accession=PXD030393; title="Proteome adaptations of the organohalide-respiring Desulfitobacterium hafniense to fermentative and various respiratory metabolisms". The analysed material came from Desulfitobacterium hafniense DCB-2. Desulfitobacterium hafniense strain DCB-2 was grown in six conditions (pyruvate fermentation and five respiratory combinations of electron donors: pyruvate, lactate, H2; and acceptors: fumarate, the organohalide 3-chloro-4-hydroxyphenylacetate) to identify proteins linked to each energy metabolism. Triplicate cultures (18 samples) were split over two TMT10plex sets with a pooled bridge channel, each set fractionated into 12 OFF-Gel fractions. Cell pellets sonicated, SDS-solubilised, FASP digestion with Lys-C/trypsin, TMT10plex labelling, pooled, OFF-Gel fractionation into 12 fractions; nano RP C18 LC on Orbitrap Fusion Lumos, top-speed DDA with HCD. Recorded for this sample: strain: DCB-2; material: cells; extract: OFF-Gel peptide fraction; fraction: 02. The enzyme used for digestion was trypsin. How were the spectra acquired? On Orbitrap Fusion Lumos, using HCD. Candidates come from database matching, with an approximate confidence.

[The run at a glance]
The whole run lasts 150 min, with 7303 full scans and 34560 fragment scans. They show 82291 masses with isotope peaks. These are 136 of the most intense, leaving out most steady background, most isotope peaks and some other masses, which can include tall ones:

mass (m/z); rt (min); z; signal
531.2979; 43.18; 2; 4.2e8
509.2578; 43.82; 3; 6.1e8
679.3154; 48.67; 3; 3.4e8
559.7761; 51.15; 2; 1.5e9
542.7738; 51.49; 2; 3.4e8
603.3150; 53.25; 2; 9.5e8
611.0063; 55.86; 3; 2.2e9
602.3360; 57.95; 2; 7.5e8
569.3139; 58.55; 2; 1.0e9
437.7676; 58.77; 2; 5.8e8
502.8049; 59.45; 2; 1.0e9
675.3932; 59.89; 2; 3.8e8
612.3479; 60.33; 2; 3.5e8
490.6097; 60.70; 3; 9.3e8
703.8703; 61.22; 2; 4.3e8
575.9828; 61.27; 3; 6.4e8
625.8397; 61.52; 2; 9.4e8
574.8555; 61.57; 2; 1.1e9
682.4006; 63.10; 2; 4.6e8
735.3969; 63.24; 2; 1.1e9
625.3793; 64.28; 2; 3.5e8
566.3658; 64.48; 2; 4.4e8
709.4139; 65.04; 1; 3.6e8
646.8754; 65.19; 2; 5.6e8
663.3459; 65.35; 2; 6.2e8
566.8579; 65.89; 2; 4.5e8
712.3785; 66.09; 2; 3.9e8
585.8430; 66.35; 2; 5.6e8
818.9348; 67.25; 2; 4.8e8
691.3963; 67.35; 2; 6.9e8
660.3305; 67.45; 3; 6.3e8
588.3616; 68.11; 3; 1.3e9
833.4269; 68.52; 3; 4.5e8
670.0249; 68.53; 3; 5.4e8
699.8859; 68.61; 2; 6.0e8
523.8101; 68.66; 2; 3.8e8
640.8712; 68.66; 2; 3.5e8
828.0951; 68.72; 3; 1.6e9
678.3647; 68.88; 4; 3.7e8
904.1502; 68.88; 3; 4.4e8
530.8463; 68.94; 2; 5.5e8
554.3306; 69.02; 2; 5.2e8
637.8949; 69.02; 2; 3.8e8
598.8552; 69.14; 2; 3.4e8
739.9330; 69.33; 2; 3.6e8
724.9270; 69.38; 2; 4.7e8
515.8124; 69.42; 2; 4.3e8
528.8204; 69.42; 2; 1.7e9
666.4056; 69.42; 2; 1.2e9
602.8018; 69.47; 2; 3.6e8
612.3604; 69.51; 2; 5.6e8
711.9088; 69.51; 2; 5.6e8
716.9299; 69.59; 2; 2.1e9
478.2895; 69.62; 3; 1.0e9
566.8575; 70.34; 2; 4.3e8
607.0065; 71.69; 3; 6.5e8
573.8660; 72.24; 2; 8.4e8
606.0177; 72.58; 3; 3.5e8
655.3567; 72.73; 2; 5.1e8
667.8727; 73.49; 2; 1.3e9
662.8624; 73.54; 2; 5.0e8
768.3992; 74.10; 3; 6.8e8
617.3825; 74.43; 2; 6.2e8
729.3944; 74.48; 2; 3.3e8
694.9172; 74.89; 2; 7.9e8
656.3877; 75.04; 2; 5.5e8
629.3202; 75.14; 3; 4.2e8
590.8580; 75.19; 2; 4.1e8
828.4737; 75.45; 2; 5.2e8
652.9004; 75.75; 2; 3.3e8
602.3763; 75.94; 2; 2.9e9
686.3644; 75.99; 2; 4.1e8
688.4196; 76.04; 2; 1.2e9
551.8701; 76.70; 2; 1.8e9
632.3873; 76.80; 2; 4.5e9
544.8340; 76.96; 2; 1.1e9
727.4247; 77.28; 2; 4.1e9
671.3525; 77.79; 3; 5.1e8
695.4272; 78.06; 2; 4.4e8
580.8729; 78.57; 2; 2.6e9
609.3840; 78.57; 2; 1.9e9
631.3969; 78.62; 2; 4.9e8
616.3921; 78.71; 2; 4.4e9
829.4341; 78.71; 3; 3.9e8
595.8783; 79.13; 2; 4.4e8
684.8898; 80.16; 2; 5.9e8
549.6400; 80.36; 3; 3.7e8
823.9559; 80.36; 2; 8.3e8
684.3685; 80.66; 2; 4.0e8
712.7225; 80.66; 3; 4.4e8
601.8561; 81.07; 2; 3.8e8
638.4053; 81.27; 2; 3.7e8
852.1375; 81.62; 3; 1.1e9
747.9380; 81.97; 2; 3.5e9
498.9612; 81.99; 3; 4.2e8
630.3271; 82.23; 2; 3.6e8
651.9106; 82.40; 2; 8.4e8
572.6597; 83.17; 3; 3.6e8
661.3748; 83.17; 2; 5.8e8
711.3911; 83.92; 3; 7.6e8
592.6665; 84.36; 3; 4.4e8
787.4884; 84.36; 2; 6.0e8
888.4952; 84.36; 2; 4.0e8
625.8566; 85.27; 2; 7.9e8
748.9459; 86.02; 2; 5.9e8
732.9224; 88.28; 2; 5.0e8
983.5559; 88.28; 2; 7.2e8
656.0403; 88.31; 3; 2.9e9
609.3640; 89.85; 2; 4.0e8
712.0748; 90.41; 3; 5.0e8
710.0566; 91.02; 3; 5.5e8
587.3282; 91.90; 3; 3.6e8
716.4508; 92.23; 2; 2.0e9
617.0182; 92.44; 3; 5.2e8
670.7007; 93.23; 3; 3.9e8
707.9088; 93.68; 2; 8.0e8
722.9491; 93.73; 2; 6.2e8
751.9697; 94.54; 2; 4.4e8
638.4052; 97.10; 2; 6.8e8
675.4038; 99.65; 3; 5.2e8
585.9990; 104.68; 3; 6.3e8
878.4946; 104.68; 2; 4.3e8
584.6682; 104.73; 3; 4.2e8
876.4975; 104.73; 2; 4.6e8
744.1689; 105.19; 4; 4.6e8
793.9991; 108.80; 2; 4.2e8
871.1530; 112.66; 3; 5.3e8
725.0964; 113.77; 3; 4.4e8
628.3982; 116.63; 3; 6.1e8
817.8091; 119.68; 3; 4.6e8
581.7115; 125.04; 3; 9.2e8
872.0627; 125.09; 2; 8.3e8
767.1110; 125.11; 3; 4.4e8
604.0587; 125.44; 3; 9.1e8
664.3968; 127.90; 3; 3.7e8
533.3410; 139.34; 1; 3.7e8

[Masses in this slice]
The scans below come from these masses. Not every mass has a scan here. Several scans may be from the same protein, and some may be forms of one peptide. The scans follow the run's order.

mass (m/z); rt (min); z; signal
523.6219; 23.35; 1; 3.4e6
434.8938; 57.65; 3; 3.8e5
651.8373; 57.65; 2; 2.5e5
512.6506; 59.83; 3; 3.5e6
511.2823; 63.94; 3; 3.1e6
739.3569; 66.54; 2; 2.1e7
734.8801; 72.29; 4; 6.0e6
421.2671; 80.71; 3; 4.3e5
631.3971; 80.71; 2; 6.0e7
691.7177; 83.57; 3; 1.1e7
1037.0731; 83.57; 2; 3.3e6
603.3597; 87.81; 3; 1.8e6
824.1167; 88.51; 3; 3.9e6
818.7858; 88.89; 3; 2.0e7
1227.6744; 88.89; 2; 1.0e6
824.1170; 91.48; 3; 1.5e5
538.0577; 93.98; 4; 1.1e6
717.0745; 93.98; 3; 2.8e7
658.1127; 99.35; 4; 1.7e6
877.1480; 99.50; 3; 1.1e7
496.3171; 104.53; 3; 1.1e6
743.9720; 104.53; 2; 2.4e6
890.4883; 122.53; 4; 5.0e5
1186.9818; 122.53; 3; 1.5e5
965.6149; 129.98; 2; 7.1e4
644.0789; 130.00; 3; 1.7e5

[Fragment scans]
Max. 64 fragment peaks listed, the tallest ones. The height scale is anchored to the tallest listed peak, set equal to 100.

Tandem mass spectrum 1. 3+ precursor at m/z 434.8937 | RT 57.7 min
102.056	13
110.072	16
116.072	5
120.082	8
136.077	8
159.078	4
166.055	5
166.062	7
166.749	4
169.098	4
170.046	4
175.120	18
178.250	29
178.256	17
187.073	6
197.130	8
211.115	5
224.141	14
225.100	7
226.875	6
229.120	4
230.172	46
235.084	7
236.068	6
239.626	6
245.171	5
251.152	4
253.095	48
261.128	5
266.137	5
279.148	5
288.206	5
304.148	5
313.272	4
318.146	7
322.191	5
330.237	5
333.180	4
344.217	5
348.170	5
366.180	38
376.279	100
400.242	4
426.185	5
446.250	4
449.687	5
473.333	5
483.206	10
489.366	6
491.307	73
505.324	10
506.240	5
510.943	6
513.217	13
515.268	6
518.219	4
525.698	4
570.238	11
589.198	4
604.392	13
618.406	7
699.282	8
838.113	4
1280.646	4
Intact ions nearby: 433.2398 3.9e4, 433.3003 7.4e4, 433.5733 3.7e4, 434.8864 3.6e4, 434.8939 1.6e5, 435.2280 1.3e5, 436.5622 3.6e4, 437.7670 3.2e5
Interpretation: DHLM(+15.99)GELDK(+229.16) (prob. 0.99)
Peaks accounted for: 376.279: y1; 491.307: y2; 604.392: y3; 253.095: b2; 366.180: b3; 513.217: b4; 570.238: b5; 699.282: b6; 235.084: b2-H2O; 348.170: b3-H2O; 506.240: b5-CH4SO; 225.100: a2; 159.078: int GE-CO; 187.073: int GE; 229.120: int LD; 251.152: int HL; 261.128: int LM(+15.99); 102.056: Imm-E; 110.072: Imm-H; 230.172: cleaved tag

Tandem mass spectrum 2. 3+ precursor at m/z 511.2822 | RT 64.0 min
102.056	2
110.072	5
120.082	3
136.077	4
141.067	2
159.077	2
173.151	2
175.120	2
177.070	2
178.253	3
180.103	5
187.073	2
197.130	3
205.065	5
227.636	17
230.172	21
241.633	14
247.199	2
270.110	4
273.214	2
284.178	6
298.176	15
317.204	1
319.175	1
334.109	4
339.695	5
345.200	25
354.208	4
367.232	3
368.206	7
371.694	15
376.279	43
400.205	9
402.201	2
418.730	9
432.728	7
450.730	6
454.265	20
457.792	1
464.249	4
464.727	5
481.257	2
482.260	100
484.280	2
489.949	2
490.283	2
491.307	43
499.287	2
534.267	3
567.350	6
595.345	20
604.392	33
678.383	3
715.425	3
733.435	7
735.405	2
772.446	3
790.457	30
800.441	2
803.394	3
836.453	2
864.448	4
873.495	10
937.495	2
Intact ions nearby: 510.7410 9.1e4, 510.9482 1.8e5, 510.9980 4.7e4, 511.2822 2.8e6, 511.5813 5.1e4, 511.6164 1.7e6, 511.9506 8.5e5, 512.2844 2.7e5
Relative to scan 1, the neutral mass is about 229.17 Da heavier. Recurring here: that scan's y1, y2 and y3. Shifted by that mass: that scan's b2 to 482.260, b3 to 595.345.
Interpretation: (+229.16)-DHLM(+15.99)GELDK(+229.16) (prob. 0.99)
Peaks accounted for: 376.279: y1; 491.307: y2; 604.392: y3; 733.435: y4; 790.457: y5; 937.495: y6; 345.200: b1; 482.260: b2; 241.633: b2 2+; 595.345: b3; 298.176: b3 2+; 371.694: b4 2+; 400.205: b5 2+; 464.727: b6 2+; 715.425: y4-H2O; 772.446: y5-H2O; 873.495: y6-CH4SO; 464.249: b2-H2O; 678.383: b4-CH4SO; 735.405: b5-CH4SO; 864.448: b6-CH4SO; 317.204: a1; 454.265: a2; 567.350: a3; 489.949: precursor-CH4SO 3+; 159.077: int GE-CO; 177.070: int M(+15.99)G-CO; 187.073: int GE; 205.065: int M(+15.99)G; 334.109: int M(+15.99)GE; 102.056: Imm-E; 110.072: Imm-H; 230.172: cleaved tag; 490.283: precursor-CH4SO 3+ isotope

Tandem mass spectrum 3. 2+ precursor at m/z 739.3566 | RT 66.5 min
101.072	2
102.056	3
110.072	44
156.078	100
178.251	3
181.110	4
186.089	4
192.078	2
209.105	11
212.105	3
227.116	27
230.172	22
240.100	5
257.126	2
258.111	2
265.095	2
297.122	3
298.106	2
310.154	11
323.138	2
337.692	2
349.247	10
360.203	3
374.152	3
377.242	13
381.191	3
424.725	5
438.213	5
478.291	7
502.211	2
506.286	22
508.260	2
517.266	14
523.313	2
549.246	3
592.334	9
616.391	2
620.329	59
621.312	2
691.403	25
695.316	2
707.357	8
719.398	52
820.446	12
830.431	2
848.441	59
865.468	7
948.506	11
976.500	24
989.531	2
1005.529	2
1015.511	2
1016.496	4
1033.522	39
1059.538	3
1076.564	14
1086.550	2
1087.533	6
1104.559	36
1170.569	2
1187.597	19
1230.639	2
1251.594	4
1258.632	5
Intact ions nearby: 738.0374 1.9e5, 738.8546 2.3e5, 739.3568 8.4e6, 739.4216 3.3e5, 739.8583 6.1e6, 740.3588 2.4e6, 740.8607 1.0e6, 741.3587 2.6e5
Interpretation: (+229.16)-FENVEQGAM(+15.99)AH (prob. 0.99)
Peaks accounted for: 156.078: y1; 227.116: y2; 374.152: y3; 502.211: y5; 377.242: b1; 506.286: b2; 620.329: b3; 719.398: b4; 848.441: b5; 976.500: b6; 1033.522: b7; 1104.559: b8; 1251.594: b9; 209.105: y2-H2O; 310.154: y3-CH4SO; 381.191: y4-CH4SO; 438.213: y5-CH4SO; 695.316: y7-CH4SO; 830.431: b5-H2O; 1015.511: b7-H2O; 1016.496: b7-NH3; 1086.550: b8-H2O; 1087.533: b8-NH3; 1187.597: b9-CH4SO; 1258.632: b10-CH4SO; 349.247: a1; 478.291: a2; 592.334: a3; 691.403: a4; 820.446: a5; 948.506: a6; 1005.529: a7; 1076.564: a8; 707.357: precursor-CH4SO 2+; 186.089: int QG; 240.100: int EQ-H2O; 257.126: int QGA; 258.111: int EQ; 101.072: Imm-Q; 102.056: Imm-E; 110.072: Imm-H; 230.172: cleaved tag

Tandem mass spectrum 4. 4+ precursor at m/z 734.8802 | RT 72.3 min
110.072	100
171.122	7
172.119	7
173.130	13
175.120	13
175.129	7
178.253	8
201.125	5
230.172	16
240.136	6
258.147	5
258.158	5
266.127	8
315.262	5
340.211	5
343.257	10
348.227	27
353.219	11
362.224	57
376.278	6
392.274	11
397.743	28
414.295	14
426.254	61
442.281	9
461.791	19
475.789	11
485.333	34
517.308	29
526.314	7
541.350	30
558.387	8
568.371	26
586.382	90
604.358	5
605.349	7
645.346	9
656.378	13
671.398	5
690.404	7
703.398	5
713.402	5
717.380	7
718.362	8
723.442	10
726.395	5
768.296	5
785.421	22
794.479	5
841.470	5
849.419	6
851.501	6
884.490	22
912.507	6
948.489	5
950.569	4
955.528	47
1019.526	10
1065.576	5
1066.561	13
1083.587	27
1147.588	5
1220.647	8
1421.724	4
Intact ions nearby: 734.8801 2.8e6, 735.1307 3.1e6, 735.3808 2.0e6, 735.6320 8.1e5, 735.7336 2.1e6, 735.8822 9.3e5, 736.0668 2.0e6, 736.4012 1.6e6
Interpretation: (+229.16)-IAATHAGVTVGEDGGSHQAVEDVAIM(+15.99)R (prob. 0.99)
Peaks accounted for: 175.120: y1; 605.349: y5; 849.419: y7; 948.489: y8; 1019.526: y9; 1147.588: y10; 343.257: b1; 414.295: b2; 485.333: b3; 586.382: b4; 723.442: b5; 362.224: b5 2+; 794.479: b6; 397.743: b6 2+; 851.501: b7; 426.254: b7 2+; 950.569: b8; 475.789: b8 2+; 526.314: b9 2+; 604.358: b11 2+; 726.395: b13 2+; 258.158: y2-CH4SO; 442.281: y4-CH4SO; 541.350: y5-CH4SO; 656.378: y6-CH4SO; 785.421: y7-CH4SO; 884.490: y8-CH4SO; 955.528: y9-CH4SO; 1083.587: y10-CH4SO; 1220.647: y11-CH4SO; 1421.724: y14-CH4SO; 568.371: b4-H2O; 353.219: b5-H2O 2+; 517.308: b9-H2O 2+; 315.262: a1; 558.387: a4; 173.130: int VT-CO; 201.125: int VT; 240.136: int GVT-H2O; 258.147: int GVT; 266.127: int HQ; 110.072: Imm-H; 230.172: cleaved tag

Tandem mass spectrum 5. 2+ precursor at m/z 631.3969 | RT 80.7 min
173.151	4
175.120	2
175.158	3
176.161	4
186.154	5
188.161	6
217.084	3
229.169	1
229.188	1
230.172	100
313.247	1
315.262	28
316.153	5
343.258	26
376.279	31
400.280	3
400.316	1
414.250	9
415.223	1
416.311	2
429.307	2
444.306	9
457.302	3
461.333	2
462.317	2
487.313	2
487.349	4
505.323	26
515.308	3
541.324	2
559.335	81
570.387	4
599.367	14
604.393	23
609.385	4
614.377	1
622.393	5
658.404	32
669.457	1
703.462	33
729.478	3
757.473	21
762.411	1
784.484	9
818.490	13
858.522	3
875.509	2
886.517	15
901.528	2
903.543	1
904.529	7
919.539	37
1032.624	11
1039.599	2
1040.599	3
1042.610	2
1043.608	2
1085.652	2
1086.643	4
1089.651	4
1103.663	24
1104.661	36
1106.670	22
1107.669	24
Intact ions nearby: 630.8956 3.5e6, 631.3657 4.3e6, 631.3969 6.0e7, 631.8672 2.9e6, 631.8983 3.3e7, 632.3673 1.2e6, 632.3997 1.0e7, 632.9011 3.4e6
Interpretation: (+229.16)-ITDVVEK(+229.16) (prob. 0.99)
Peaks accounted for: 376.279: y1; 505.323: y2; 604.393: y3; 703.462: y4; 818.490: y5; 919.539: y6; 343.258: b1; 444.306: b2; 559.335: b3; 658.404: b4; 757.473: b5; 886.517: b6; 487.313: y2-H2O; 901.528: y6-H2O; 541.324: b3-H2O; 315.262: a1; 416.311: a2; 729.478: a5; 858.522: a6; 622.393: precursor-H2O 2+; 217.084: int TD; 316.153: int TDV; 415.223: int TDVV; 230.172: cleaved tag
Probable second peptide in the scan: (+229.16)-GGLIVDVGM(+15.99)R (2+), giving 175.120: y1; 457.302: b3; 570.387: b4; 669.457: b5; 784.484: b6

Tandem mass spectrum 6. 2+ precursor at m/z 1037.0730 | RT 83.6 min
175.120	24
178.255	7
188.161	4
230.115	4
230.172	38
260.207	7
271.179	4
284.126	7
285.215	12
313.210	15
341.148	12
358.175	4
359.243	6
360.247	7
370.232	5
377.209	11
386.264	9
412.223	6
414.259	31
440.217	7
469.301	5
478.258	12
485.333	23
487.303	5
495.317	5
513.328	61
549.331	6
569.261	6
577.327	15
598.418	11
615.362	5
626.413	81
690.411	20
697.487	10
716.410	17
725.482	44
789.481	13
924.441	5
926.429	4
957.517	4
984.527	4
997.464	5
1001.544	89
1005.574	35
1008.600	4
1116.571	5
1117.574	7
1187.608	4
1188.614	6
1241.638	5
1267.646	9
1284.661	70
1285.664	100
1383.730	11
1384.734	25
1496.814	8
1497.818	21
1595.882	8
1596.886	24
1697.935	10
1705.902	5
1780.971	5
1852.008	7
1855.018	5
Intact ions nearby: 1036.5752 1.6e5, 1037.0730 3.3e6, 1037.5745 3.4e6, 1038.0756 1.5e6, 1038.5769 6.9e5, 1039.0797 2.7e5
Interpretation: (+229.16)-M(+15.99)TVLVPADGVETQQAIR (prob. 0.99)
Peaks accounted for: 175.120: y1; 359.243: y3; 487.303: y4; 615.362: y5; 716.410: y6; 1001.544: y9; 1116.571: y10; 1187.608: y11; 1284.661: y12; 1383.730: y13; 1496.814: y14; 1595.882: y15; 377.209: b1; 478.258: b2; 577.327: b3; 690.411: b4; 789.481: b5; 271.179: y2-NH3; 984.527: y9-NH3; 1267.646: y12-NH3; 414.259: b2-CH4SO; 513.328: b3-CH4SO; 626.413: b4-CH4SO; 725.482: b5-CH4SO; 1008.600: b8-CH4SO; 549.331: a3; 284.126: int PAD; 341.148: int PADG; 358.175: int TQQ; 440.217: int PADGV; 569.261: int PADGVE; 230.172: cleaved tag; 1188.614: y11 isotope; 1285.664: y12 isotope

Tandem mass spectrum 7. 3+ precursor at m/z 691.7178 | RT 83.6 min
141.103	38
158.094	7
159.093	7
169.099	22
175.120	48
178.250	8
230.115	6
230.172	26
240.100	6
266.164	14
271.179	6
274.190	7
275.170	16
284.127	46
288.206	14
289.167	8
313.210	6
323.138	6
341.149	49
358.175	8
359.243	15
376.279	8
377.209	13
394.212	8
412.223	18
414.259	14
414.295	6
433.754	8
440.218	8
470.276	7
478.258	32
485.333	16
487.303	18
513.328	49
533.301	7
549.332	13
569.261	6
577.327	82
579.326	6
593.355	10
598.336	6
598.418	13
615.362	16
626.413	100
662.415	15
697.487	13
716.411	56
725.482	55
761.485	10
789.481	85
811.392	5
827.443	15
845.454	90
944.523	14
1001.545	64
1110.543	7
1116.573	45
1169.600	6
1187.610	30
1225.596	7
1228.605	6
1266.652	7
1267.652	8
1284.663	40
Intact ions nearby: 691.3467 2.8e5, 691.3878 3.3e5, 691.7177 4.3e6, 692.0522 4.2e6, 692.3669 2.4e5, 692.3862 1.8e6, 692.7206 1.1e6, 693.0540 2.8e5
The same neutral mass as scan 6, at another charge and at about the same time. Shared peaks include that scan's y3, y4, y5, y6, y9, y10, y11 and y12.
Interpretation: (+229.16)-M(+15.99)TVLVPADGVETQQAIR (prob. 0.99)
Peaks accounted for: 175.120: y1; 288.206: y2; 359.243: y3; 487.303: y4; 615.362: y5; 716.411: y6; 845.454: y7; 944.523: y8; 1001.545: y9; 1116.573: y10; 1187.610: y11; 1284.663: y12; 377.209: b1; 478.258: b2; 577.327: b3; 789.481: b5; 158.094: y1-NH3; 271.179: y2-NH3; 470.276: y4-NH3; 598.336: y5-NH3; 827.443: y7-H2O; 1169.600: y11-H2O; 1266.652: y12-H2O; 414.259: b2-CH4SO; 513.328: b3-CH4SO; 626.413: b4-CH4SO; 725.482: b5-CH4SO; 549.332: a3; 761.485: a5; 141.103: int PA-CO; 169.099: int PA; 230.115: int TQ; 284.127: int PAD; 341.149: int PADG; 358.175: int TQQ; 440.218: int PADGV; 569.261: int PADGVE; 230.172: cleaved tag; 1267.652: y12-H2O isotope

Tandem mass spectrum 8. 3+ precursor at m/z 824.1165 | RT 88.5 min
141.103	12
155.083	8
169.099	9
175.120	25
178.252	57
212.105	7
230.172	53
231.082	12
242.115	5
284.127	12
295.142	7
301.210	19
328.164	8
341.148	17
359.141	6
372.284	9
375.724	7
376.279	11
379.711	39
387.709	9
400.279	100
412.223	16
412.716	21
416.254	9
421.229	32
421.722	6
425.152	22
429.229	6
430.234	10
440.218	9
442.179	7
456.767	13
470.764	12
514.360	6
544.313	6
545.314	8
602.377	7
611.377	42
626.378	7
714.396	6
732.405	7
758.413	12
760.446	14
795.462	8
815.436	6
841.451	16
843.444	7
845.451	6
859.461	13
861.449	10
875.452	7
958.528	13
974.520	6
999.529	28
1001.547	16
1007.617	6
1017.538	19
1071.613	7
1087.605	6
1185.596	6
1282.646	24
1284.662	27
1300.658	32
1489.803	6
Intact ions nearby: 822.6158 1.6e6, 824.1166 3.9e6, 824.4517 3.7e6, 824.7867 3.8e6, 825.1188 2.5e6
Compared with scan 7, this peptide measures about 397.20 Da heavier. Shared peaks include scan 7's y1, y7, y9 and y12. Moved by the same mass: that scan's b2 to 875.452 (b6 here), b3 to 974.520 (b7 here).
Interpretation: (+229.16)-AVPNM(+31.99)TVLVPADGVETQQAIR (prob. 0.90)
Peaks accounted for: 175.120: y1; 845.451: y7; 1001.547: y9; 1284.662: y12; 301.210: b1; 400.279: b2; 611.377: b4; 875.452: b6; 974.520: b7; 1087.605: b8; 372.284: a2; 284.127: int PAD; 328.164: int QQA; 341.148: int PADG; 440.218: int PADGV; 230.172: cleaved tag

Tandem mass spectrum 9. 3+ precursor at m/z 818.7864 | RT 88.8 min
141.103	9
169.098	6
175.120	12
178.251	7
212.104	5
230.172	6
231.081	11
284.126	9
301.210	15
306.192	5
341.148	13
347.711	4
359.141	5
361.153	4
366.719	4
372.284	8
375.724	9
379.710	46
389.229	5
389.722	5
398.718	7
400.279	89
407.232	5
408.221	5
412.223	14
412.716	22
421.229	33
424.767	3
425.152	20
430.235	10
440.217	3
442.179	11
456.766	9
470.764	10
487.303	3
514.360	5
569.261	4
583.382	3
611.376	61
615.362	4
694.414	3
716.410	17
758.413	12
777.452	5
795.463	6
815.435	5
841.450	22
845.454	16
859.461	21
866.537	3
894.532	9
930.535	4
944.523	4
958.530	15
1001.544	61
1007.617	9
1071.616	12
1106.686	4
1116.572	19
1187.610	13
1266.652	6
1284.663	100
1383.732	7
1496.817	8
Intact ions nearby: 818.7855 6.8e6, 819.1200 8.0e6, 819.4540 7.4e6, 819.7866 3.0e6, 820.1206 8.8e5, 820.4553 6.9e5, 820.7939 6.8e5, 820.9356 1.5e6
Compared with scan 7, the neutral mass is about 381.21 Da heavier. Recurring here: that scan's y5, y6, y7, y8, y9, y10, y11 and y12. Shifted by that mass: that scan's b1 to 758.413 (b5 here), b2 to 859.461 (b6 here), b3 to 958.530 (b7 here).
Interpretation: (+229.16)-AVPNM(+15.99)TVLVPADGVETQQAIR (prob. 0.99)
Peaks accounted for: 175.120: y1; 487.303: y4; 615.362: y5; 716.410: y6; 845.454: y7; 944.523: y8; 1001.544: y9; 1116.572: y10; 1187.610: y11; 1284.663: y12; 1383.732: y13; 1496.817: y14; 301.210: b1; 400.279: b2; 611.376: b4; 758.413: b5; 859.461: b6; 958.530: b7; 1071.616: b8; 1266.652: y12-H2O; 694.414: b5-CH4SO; 795.463: b6-CH4SO; 841.450: b6-H2O; 894.532: b7-CH4SO; 1007.617: b8-CH4SO; 1106.686: b9-CH4SO; 372.284: a2; 583.382: a4; 930.535: a7; 141.103: int PA-CO; 169.098: int PA; 212.104: int PN; 284.126: int PAD; 341.148: int PADG; 359.141: int PNM(+15.99); 440.217: int PADGV; 569.261: int PADGVE; 230.172: cleaved tag

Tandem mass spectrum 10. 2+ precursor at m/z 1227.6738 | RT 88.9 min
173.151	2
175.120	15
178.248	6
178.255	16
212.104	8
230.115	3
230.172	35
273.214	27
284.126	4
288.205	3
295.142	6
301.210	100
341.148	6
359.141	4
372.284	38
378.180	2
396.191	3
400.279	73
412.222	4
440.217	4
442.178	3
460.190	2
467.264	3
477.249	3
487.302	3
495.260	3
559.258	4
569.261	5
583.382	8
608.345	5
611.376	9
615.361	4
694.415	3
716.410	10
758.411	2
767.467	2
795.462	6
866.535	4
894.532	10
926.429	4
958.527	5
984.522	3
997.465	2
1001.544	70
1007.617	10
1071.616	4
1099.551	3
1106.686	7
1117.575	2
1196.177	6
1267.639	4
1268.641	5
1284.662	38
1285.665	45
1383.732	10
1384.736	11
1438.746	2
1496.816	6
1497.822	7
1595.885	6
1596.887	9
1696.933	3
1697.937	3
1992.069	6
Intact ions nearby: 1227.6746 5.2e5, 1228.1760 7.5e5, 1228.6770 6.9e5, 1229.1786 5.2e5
The same neutral mass as scan 9, in a different charge state and at about the same time. The peaks in common include that scan's y1, y4, y5, y6, y9, y12, y13 and y14.
Interpretation: (+229.16)-AVPNM(+15.99)TVLVPADGVETQQAIR (prob. 0.99)
Peaks accounted for: 175.120: y1; 288.205: y2; 487.302: y4; 615.361: y5; 716.410: y6; 1001.544: y9; 1284.662: y12; 1383.732: y13; 1496.816: y14; 1595.885: y15; 1696.933: y16; 301.210: b1; 400.279: b2; 611.376: b4; 758.411: b5; 958.527: b7; 1071.616: b8; 984.522: y9-NH3; 1099.551: y10-NH3; 1267.639: y12-NH3; 694.415: b5-CH4SO; 795.462: b6-CH4SO; 894.532: b7-CH4SO; 1007.617: b8-CH4SO; 1106.686: b9-CH4SO; 273.214: a1; 372.284: a2; 583.382: a4; 212.104: int PN; 230.115: int TQ; 284.126: int PAD; 341.148: int PADG; 359.141: int PNM(+15.99); 440.217: int PADGV; 460.190: int PNM(+15.99)T; 559.258: int PNM(+15.99)TV; 569.261: int PADGVE; 230.172: cleaved tag; 1268.641: y12-NH3 isotope; 1285.665: y12 isotope; 1384.736: y13 isotope; 1497.822: y14 isotope; 1596.887: y15 isotope; 1697.937: y16 isotope

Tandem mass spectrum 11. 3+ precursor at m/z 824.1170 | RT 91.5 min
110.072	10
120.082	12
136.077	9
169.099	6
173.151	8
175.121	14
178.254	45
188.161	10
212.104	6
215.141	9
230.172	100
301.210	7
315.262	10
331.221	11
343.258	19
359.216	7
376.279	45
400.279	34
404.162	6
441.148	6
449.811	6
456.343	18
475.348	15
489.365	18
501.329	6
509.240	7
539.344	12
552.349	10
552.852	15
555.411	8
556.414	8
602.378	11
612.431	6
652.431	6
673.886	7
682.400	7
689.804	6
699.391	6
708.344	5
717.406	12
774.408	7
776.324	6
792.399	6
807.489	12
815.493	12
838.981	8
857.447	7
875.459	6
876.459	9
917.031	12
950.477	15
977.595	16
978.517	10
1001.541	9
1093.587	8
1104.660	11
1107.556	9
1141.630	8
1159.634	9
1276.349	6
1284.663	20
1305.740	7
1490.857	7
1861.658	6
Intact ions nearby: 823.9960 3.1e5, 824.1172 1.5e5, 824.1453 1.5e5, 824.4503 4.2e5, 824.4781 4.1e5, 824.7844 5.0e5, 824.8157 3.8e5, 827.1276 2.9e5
Interpretation: (+229.16)-AVPNM(+31.99)TVLVPADGVETQQAIR (prob. 0.40)
Peaks accounted for: 175.121: y1; 1001.541: y9; 1284.663: y12; 301.210: b1; 400.279: b2; 774.408: b5; 875.459: b6; 699.391: y6-NH3; 857.447: b6-H2O; 230.172: cleaved tag

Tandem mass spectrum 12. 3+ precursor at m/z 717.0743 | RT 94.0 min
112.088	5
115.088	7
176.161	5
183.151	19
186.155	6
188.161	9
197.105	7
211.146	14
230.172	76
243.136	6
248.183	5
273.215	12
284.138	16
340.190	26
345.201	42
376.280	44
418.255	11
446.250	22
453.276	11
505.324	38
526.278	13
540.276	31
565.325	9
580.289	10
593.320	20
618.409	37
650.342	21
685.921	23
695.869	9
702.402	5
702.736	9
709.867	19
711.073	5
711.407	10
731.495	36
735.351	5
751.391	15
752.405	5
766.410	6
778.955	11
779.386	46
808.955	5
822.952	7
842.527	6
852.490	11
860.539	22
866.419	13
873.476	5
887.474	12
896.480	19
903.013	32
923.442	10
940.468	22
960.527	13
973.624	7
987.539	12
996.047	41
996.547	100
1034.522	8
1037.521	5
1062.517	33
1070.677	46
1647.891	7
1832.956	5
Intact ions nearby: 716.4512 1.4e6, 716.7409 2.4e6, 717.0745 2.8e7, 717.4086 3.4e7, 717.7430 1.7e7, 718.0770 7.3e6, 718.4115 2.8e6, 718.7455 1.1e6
Interpretation: (+229.16)-DTFGESGRPLELLEK(+229.16) (prob. 0.99)
Peaks accounted for: 376.280: y1; 505.324: y2; 618.409: y3; 731.495: y4; 860.539: y5; 973.624: y6; 1070.677: y7; 685.921: y10 2+; 778.955: y12 2+; 852.490: y13 2+; 903.013: y14 2+; 345.201: b1; 446.250: b2; 593.320: b3; 650.342: b4; 779.386: b5; 866.419: b6; 923.442: b7; 540.276: b8 2+; 709.867: b11 2+; 766.410: b12 2+; 822.952: b13 2+; 887.474: b14 2+; 842.527: y5-H2O; 1062.517: b8-NH3; 580.289: b9-NH3 2+; 418.255: a2; 565.325: a3; 751.391: a5; 711.073: precursor-H2O 3+; 711.407: precursor-NH3 3+; 183.151: int PL-CO; 211.146: int PL; 243.136: int LE; 340.190: int PLE; 453.276: int PLEL; 112.088: Imm-R-NH3; 230.172: cleaved tag

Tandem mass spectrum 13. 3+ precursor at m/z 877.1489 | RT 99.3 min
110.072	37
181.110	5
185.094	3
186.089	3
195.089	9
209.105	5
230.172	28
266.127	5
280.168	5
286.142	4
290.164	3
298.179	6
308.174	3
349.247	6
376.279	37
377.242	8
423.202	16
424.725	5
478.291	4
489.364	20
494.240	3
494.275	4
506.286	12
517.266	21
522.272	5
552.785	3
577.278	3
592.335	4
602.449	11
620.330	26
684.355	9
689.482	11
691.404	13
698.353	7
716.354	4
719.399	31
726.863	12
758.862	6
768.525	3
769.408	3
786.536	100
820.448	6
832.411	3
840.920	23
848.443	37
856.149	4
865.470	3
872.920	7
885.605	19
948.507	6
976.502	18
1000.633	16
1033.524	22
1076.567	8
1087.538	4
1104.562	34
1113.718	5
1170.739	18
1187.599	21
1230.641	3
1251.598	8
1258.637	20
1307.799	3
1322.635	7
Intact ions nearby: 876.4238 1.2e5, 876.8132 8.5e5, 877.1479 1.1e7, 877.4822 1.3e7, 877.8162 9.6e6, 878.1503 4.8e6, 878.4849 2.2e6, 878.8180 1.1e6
Against scan 3, this peptide measures about 1151.73 Da heavier. Recurring here: that scan's b2, b3, b4, b5, b6, b7, b8 and b9. Moved by the same mass: scan 3's y1 to 1307.799 (y10 here).
Interpretation: (+229.16)-FENVEQGAM(+15.99)AHGIDVPSLIK(+229.16) (prob. 0.99)
Peaks accounted for: 376.279: y1; 489.364: y2; 602.449: y3; 689.482: y4; 786.536: y5; 885.605: y6; 1000.633: y7; 1113.718: y8; 1170.739: y9; 1307.799: y10; 377.242: b1; 506.286: b2; 620.330: b3; 719.399: b4; 848.443: b5; 976.502: b6; 1033.524: b7; 1104.562: b8; 1251.598: b9; 1322.635: b10; 758.862: b12 2+; 872.920: b14 2+; 768.525: y5-H2O; 1087.538: b8-NH3; 1187.599: b9-CH4SO; 1258.637: b10-CH4SO; 349.247: a1; 478.291: a2; 592.335: a3; 691.404: a4; 820.448: a5; 948.507: a6; 1076.567: a8; 181.110: int AH-CO; 185.094: int PS; 186.089: int QG; 195.089: int HG; 209.105: int AH; 266.127: int AHG; 280.168: int PSL-H2O; 286.142: int GID; 298.179: int PSL; 308.174: int HGI; 423.202: int HGID; 110.072: Imm-H; 230.172: cleaved tag

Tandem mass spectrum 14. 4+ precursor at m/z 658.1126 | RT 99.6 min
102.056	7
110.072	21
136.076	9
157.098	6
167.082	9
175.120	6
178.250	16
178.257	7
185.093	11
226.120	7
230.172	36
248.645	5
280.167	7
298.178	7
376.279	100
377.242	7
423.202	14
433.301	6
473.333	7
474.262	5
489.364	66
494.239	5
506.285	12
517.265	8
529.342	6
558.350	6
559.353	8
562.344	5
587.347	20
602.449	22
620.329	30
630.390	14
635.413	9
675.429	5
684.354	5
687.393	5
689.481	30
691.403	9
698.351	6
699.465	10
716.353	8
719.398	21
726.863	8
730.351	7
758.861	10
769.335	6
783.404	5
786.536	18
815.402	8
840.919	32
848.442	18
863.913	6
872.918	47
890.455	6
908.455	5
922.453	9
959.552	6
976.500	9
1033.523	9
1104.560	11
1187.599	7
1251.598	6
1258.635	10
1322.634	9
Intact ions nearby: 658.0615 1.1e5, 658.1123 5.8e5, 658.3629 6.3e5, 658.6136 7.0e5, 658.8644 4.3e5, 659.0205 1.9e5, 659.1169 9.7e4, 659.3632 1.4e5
The same neutral mass as scan 13, in a different charge state and at about the same time. Shared peaks include that scan's b10, b12 2+, b14 2+, y1, y2, y3, y4 and y5.
Interpretation: (+229.16)-FENVEQGAM(+15.99)AHGIDVPSLIK(+229.16) (prob. 0.99)
Peaks accounted for: 376.279: y1; 489.364: y2; 602.449: y3; 689.481: y4; 786.536: y5; 377.242: b1; 506.285: b2; 620.329: b3; 719.398: b4; 848.442: b5; 976.500: b6; 1033.523: b7; 1104.560: b8; 1251.598: b9; 1322.634: b10; 730.351: b11 2+; 758.861: b12 2+; 815.402: b13 2+; 872.918: b14 2+; 922.453: b15 2+; 1187.599: b9-CH4SO; 1258.635: b10-CH4SO; 863.913: b14-H2O 2+; 691.403: a4; 157.098: int PS-CO; 167.082: int PS-H2O; 185.093: int PS; 280.167: int PSL-H2O; 298.178: int PSL; 423.202: int HGID; 102.056: Imm-E; 110.072: Imm-H; 230.172: cleaved tag

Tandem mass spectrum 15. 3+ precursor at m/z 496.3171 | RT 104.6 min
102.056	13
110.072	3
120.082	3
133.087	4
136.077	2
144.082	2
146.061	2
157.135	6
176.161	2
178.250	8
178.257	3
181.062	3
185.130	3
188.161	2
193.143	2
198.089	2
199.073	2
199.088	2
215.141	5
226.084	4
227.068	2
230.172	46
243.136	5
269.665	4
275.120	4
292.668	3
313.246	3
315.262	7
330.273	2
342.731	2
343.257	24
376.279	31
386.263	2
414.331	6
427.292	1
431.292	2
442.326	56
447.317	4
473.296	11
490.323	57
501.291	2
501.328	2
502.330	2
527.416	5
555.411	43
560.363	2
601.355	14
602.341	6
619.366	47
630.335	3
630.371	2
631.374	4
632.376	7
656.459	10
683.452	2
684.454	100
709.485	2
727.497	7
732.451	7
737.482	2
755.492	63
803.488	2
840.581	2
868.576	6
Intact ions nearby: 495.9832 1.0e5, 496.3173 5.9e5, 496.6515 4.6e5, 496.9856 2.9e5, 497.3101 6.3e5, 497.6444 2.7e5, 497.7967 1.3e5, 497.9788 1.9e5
Interpretation: (+229.16)-LVIEALENK(+229.16) (prob. 0.99)
Peaks accounted for: 376.279: y1; 490.323: y2; 619.366: y3; 732.451: y4; 803.488: y5; 343.257: b1; 442.326: b2; 555.411: b3; 684.454: b4; 755.492: b5; 868.576: b6; 473.296: y2-NH3; 601.355: y3-H2O; 602.341: y3-NH3; 737.482: b5-H2O; 315.262: a1; 414.331: a2; 527.416: a3; 656.459: a4; 727.497: a5; 840.581: a6; 157.135: int AL-CO; 185.130: int AL; 215.141: int IE-CO; 243.136: int IE; 102.056: Imm-E; 230.172: cleaved tag

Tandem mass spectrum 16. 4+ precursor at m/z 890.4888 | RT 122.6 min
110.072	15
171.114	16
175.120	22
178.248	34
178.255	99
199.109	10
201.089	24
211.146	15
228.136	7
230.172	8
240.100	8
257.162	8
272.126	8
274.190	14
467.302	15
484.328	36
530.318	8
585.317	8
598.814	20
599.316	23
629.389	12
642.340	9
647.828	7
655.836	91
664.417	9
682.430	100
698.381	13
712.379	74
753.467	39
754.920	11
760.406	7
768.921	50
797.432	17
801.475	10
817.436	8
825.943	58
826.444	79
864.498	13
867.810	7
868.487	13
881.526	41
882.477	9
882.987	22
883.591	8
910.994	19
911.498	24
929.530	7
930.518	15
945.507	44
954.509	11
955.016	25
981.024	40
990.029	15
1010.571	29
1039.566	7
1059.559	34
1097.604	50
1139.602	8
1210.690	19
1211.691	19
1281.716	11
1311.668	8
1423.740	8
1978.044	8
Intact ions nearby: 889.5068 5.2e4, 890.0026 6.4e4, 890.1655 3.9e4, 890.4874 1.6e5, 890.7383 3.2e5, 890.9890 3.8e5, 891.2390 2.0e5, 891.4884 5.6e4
Interpretation: (+229.16)-TGAAVTAEEHNIIGGLGSAVAEALSEQAPTPLVR (prob. 0.99)
Peaks accounted for: 175.120: y1; 274.190: y2; 484.328: y4; 682.430: y6; 753.467: y7; 881.526: y8; 1010.571: y9; 1097.604: y10; 1210.690: y11; 1281.716: y12; 530.318: b4; 629.389: b5; 801.475: b7; 930.518: b8; 1059.559: b9; 598.814: b10 2+; 655.836: b11 2+; 1423.740: b12; 712.379: b12 2+; 768.921: b13 2+; 797.432: b14 2+; 825.943: b15 2+; 882.477: b16 2+; 910.994: b17 2+; 954.509: b18 2+; 990.029: b19 2+; 1039.566: b20 2+; 1139.602: b22 2+; 257.162: y2-NH3; 467.302: y4-NH3; 664.417: y6-H2O; 864.498: y8-NH3; 760.406: b13-NH3 2+; 817.436: b15-NH3 2+; 945.507: b18-H2O 2+; 981.024: b19-H2O 2+; 171.114: int AV; 199.109: int PT; 201.089: int AE; 211.146: int PL; 228.136: int NI; 272.126: int AEA; 110.072: Imm-H; 230.172: cleaved tag; 599.316: b10 2+ isotope; 826.444: b15 2+ isotope; 911.498: b17 2+ isotope; 955.016: b18 2+ isotope; 1211.691: y11 isotope

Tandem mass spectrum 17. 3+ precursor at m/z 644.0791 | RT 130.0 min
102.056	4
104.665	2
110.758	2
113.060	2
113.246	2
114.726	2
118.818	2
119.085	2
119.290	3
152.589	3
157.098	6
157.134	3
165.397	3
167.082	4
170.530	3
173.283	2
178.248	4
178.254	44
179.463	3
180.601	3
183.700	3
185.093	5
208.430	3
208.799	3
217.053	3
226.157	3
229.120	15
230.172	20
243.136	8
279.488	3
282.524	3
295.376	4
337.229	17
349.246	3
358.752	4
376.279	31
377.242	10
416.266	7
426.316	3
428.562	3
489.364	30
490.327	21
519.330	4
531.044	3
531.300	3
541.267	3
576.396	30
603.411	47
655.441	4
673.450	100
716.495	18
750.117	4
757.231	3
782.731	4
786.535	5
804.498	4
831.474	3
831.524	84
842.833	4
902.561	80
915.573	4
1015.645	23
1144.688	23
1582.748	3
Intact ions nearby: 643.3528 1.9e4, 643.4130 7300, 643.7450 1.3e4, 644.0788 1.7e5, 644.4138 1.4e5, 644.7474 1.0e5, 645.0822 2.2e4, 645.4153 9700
Interpretation: (+229.16)-FLLIDALELPSLK(+229.16) (prob. 0.99)
Peaks accounted for: 376.279: y1; 489.364: y2; 576.396: y3; 673.450: y4; 337.229: y4 2+; 786.535: y5; 915.573: y6; 377.242: b1; 490.327: b2; 603.411: b3; 716.495: b4; 831.524: b5; 902.561: b6; 1015.645: b7; 1144.688: b8; 655.441: y4-H2O; 349.246: a1; 157.098: int PS-CO; 167.082: int PS-H2O; 185.093: int PS; 229.120: int ID; 243.136: int LE; 102.056: Imm-E; 230.172: cleaved tag

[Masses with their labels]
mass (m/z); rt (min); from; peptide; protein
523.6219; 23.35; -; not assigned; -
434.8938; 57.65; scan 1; DHLM(+15.99)GELDK(+229.16); rnhB
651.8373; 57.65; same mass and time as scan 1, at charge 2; DHLM(+15.99)GELDK(+229.16); rnhB
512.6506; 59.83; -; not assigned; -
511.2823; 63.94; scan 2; (+229.16)-DHLM(+15.99)GELDK(+229.16); rnhB
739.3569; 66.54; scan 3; (+229.16)-FENVEQGAM(+15.99)AH; DUF1858 domain-containing protein (B8FZQ7)
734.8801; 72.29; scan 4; (+229.16)-IAATHAGVTVGEDGGSHQAVEDVAIM(+15.99)R; Transketolase central region (B8FYY7)
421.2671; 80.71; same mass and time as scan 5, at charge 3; (+229.16)-ITDVVEK(+229.16); DUF1858 domain-containing protein (B8FZQ7)
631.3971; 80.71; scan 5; (+229.16)-ITDVVEK(+229.16); DUF1858 domain-containing protein (B8FZQ7)
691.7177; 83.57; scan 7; (+229.16)-M(+15.99)TVLVPADGVETQQAIR; Transketolase central region (B8FYY7)
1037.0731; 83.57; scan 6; (+229.16)-M(+15.99)TVLVPADGVETQQAIR; Transketolase central region (B8FYY7)
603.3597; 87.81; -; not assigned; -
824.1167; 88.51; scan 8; (+229.16)-AVPNM(+31.99)TVLVPADGVETQQAIR; Transketolase central region (B8FYY7)
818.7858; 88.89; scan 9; (+229.16)-AVPNM(+15.99)TVLVPADGVETQQAIR; Transketolase central region (B8FYY7)
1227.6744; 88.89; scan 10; (+229.16)-AVPNM(+15.99)TVLVPADGVETQQAIR; Transketolase central region (B8FYY7)
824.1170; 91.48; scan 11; (+229.16)-AVPNM(+31.99)TVLVPADGVETQQAIR (only a guess); Transketolase central region (B8FYY7), if the peptide is right
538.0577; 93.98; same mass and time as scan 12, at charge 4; (+229.16)-DTFGESGRPLELLEK(+229.16); Transketolase central region (B8FYY7)
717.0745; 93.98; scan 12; (+229.16)-DTFGESGRPLELLEK(+229.16); Transketolase central region (B8FYY7)
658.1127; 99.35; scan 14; (+229.16)-FENVEQGAM(+15.99)AHGIDVPSLIK(+229.16); DUF1858 domain-containing protein (B8FZQ7)
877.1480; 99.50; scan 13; (+229.16)-FENVEQGAM(+15.99)AHGIDVPSLIK(+229.16); DUF1858 domain-containing protein (B8FZQ7)
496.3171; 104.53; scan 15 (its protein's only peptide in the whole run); (+229.16)-LVIEALENK(+229.16); MAE-28990/MAE-18760-like HEPN domain-containing protein (B8FVS3) (rests on one peptide)
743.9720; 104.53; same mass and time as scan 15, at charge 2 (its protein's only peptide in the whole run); (+229.16)-LVIEALENK(+229.16); MAE-28990/MAE-18760-like HEPN domain-containing protein (B8FVS3) (rests on one peptide)
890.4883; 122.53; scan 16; (+229.16)-TGAAVTAEEHNIIGGLGSAVAEALSEQAPTPLVR; Transketolase central region (B8FYY7)
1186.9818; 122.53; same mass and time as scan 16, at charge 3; (+229.16)-TGAAVTAEEHNIIGGLGSAVAEALSEQAPTPLVR; Transketolase central region (B8FYY7)
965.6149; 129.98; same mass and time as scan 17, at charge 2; (+229.16)-FLLIDALELPSLK(+229.16); rnhB
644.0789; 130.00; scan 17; (+229.16)-FLLIDALELPSLK(+229.16); rnhB

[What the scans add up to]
- Scans 1, 2 and 17: 2 peptides of Ribonuclease HII (rnhB, B8FRK8). These scans cover residues 167-179 and 207-215 of its 260 residues.
- Scans 3, 5, 13 and 14: 3 peptides of DUF1858 domain-containing protein (Dhaf_1071, B8FZQ7). These scans cover residues 8-14 and 37-56 of its 66 residues.
- Scans 4, 6, 7, 8, 9, 10, 12 and 16: 5 peptides of Transketolase central region (Dhaf_4744, B8FYY7). These scans cover residues 102-149, 240-273 and 278-292 of its 311 residues. Scan 11 may belong here too.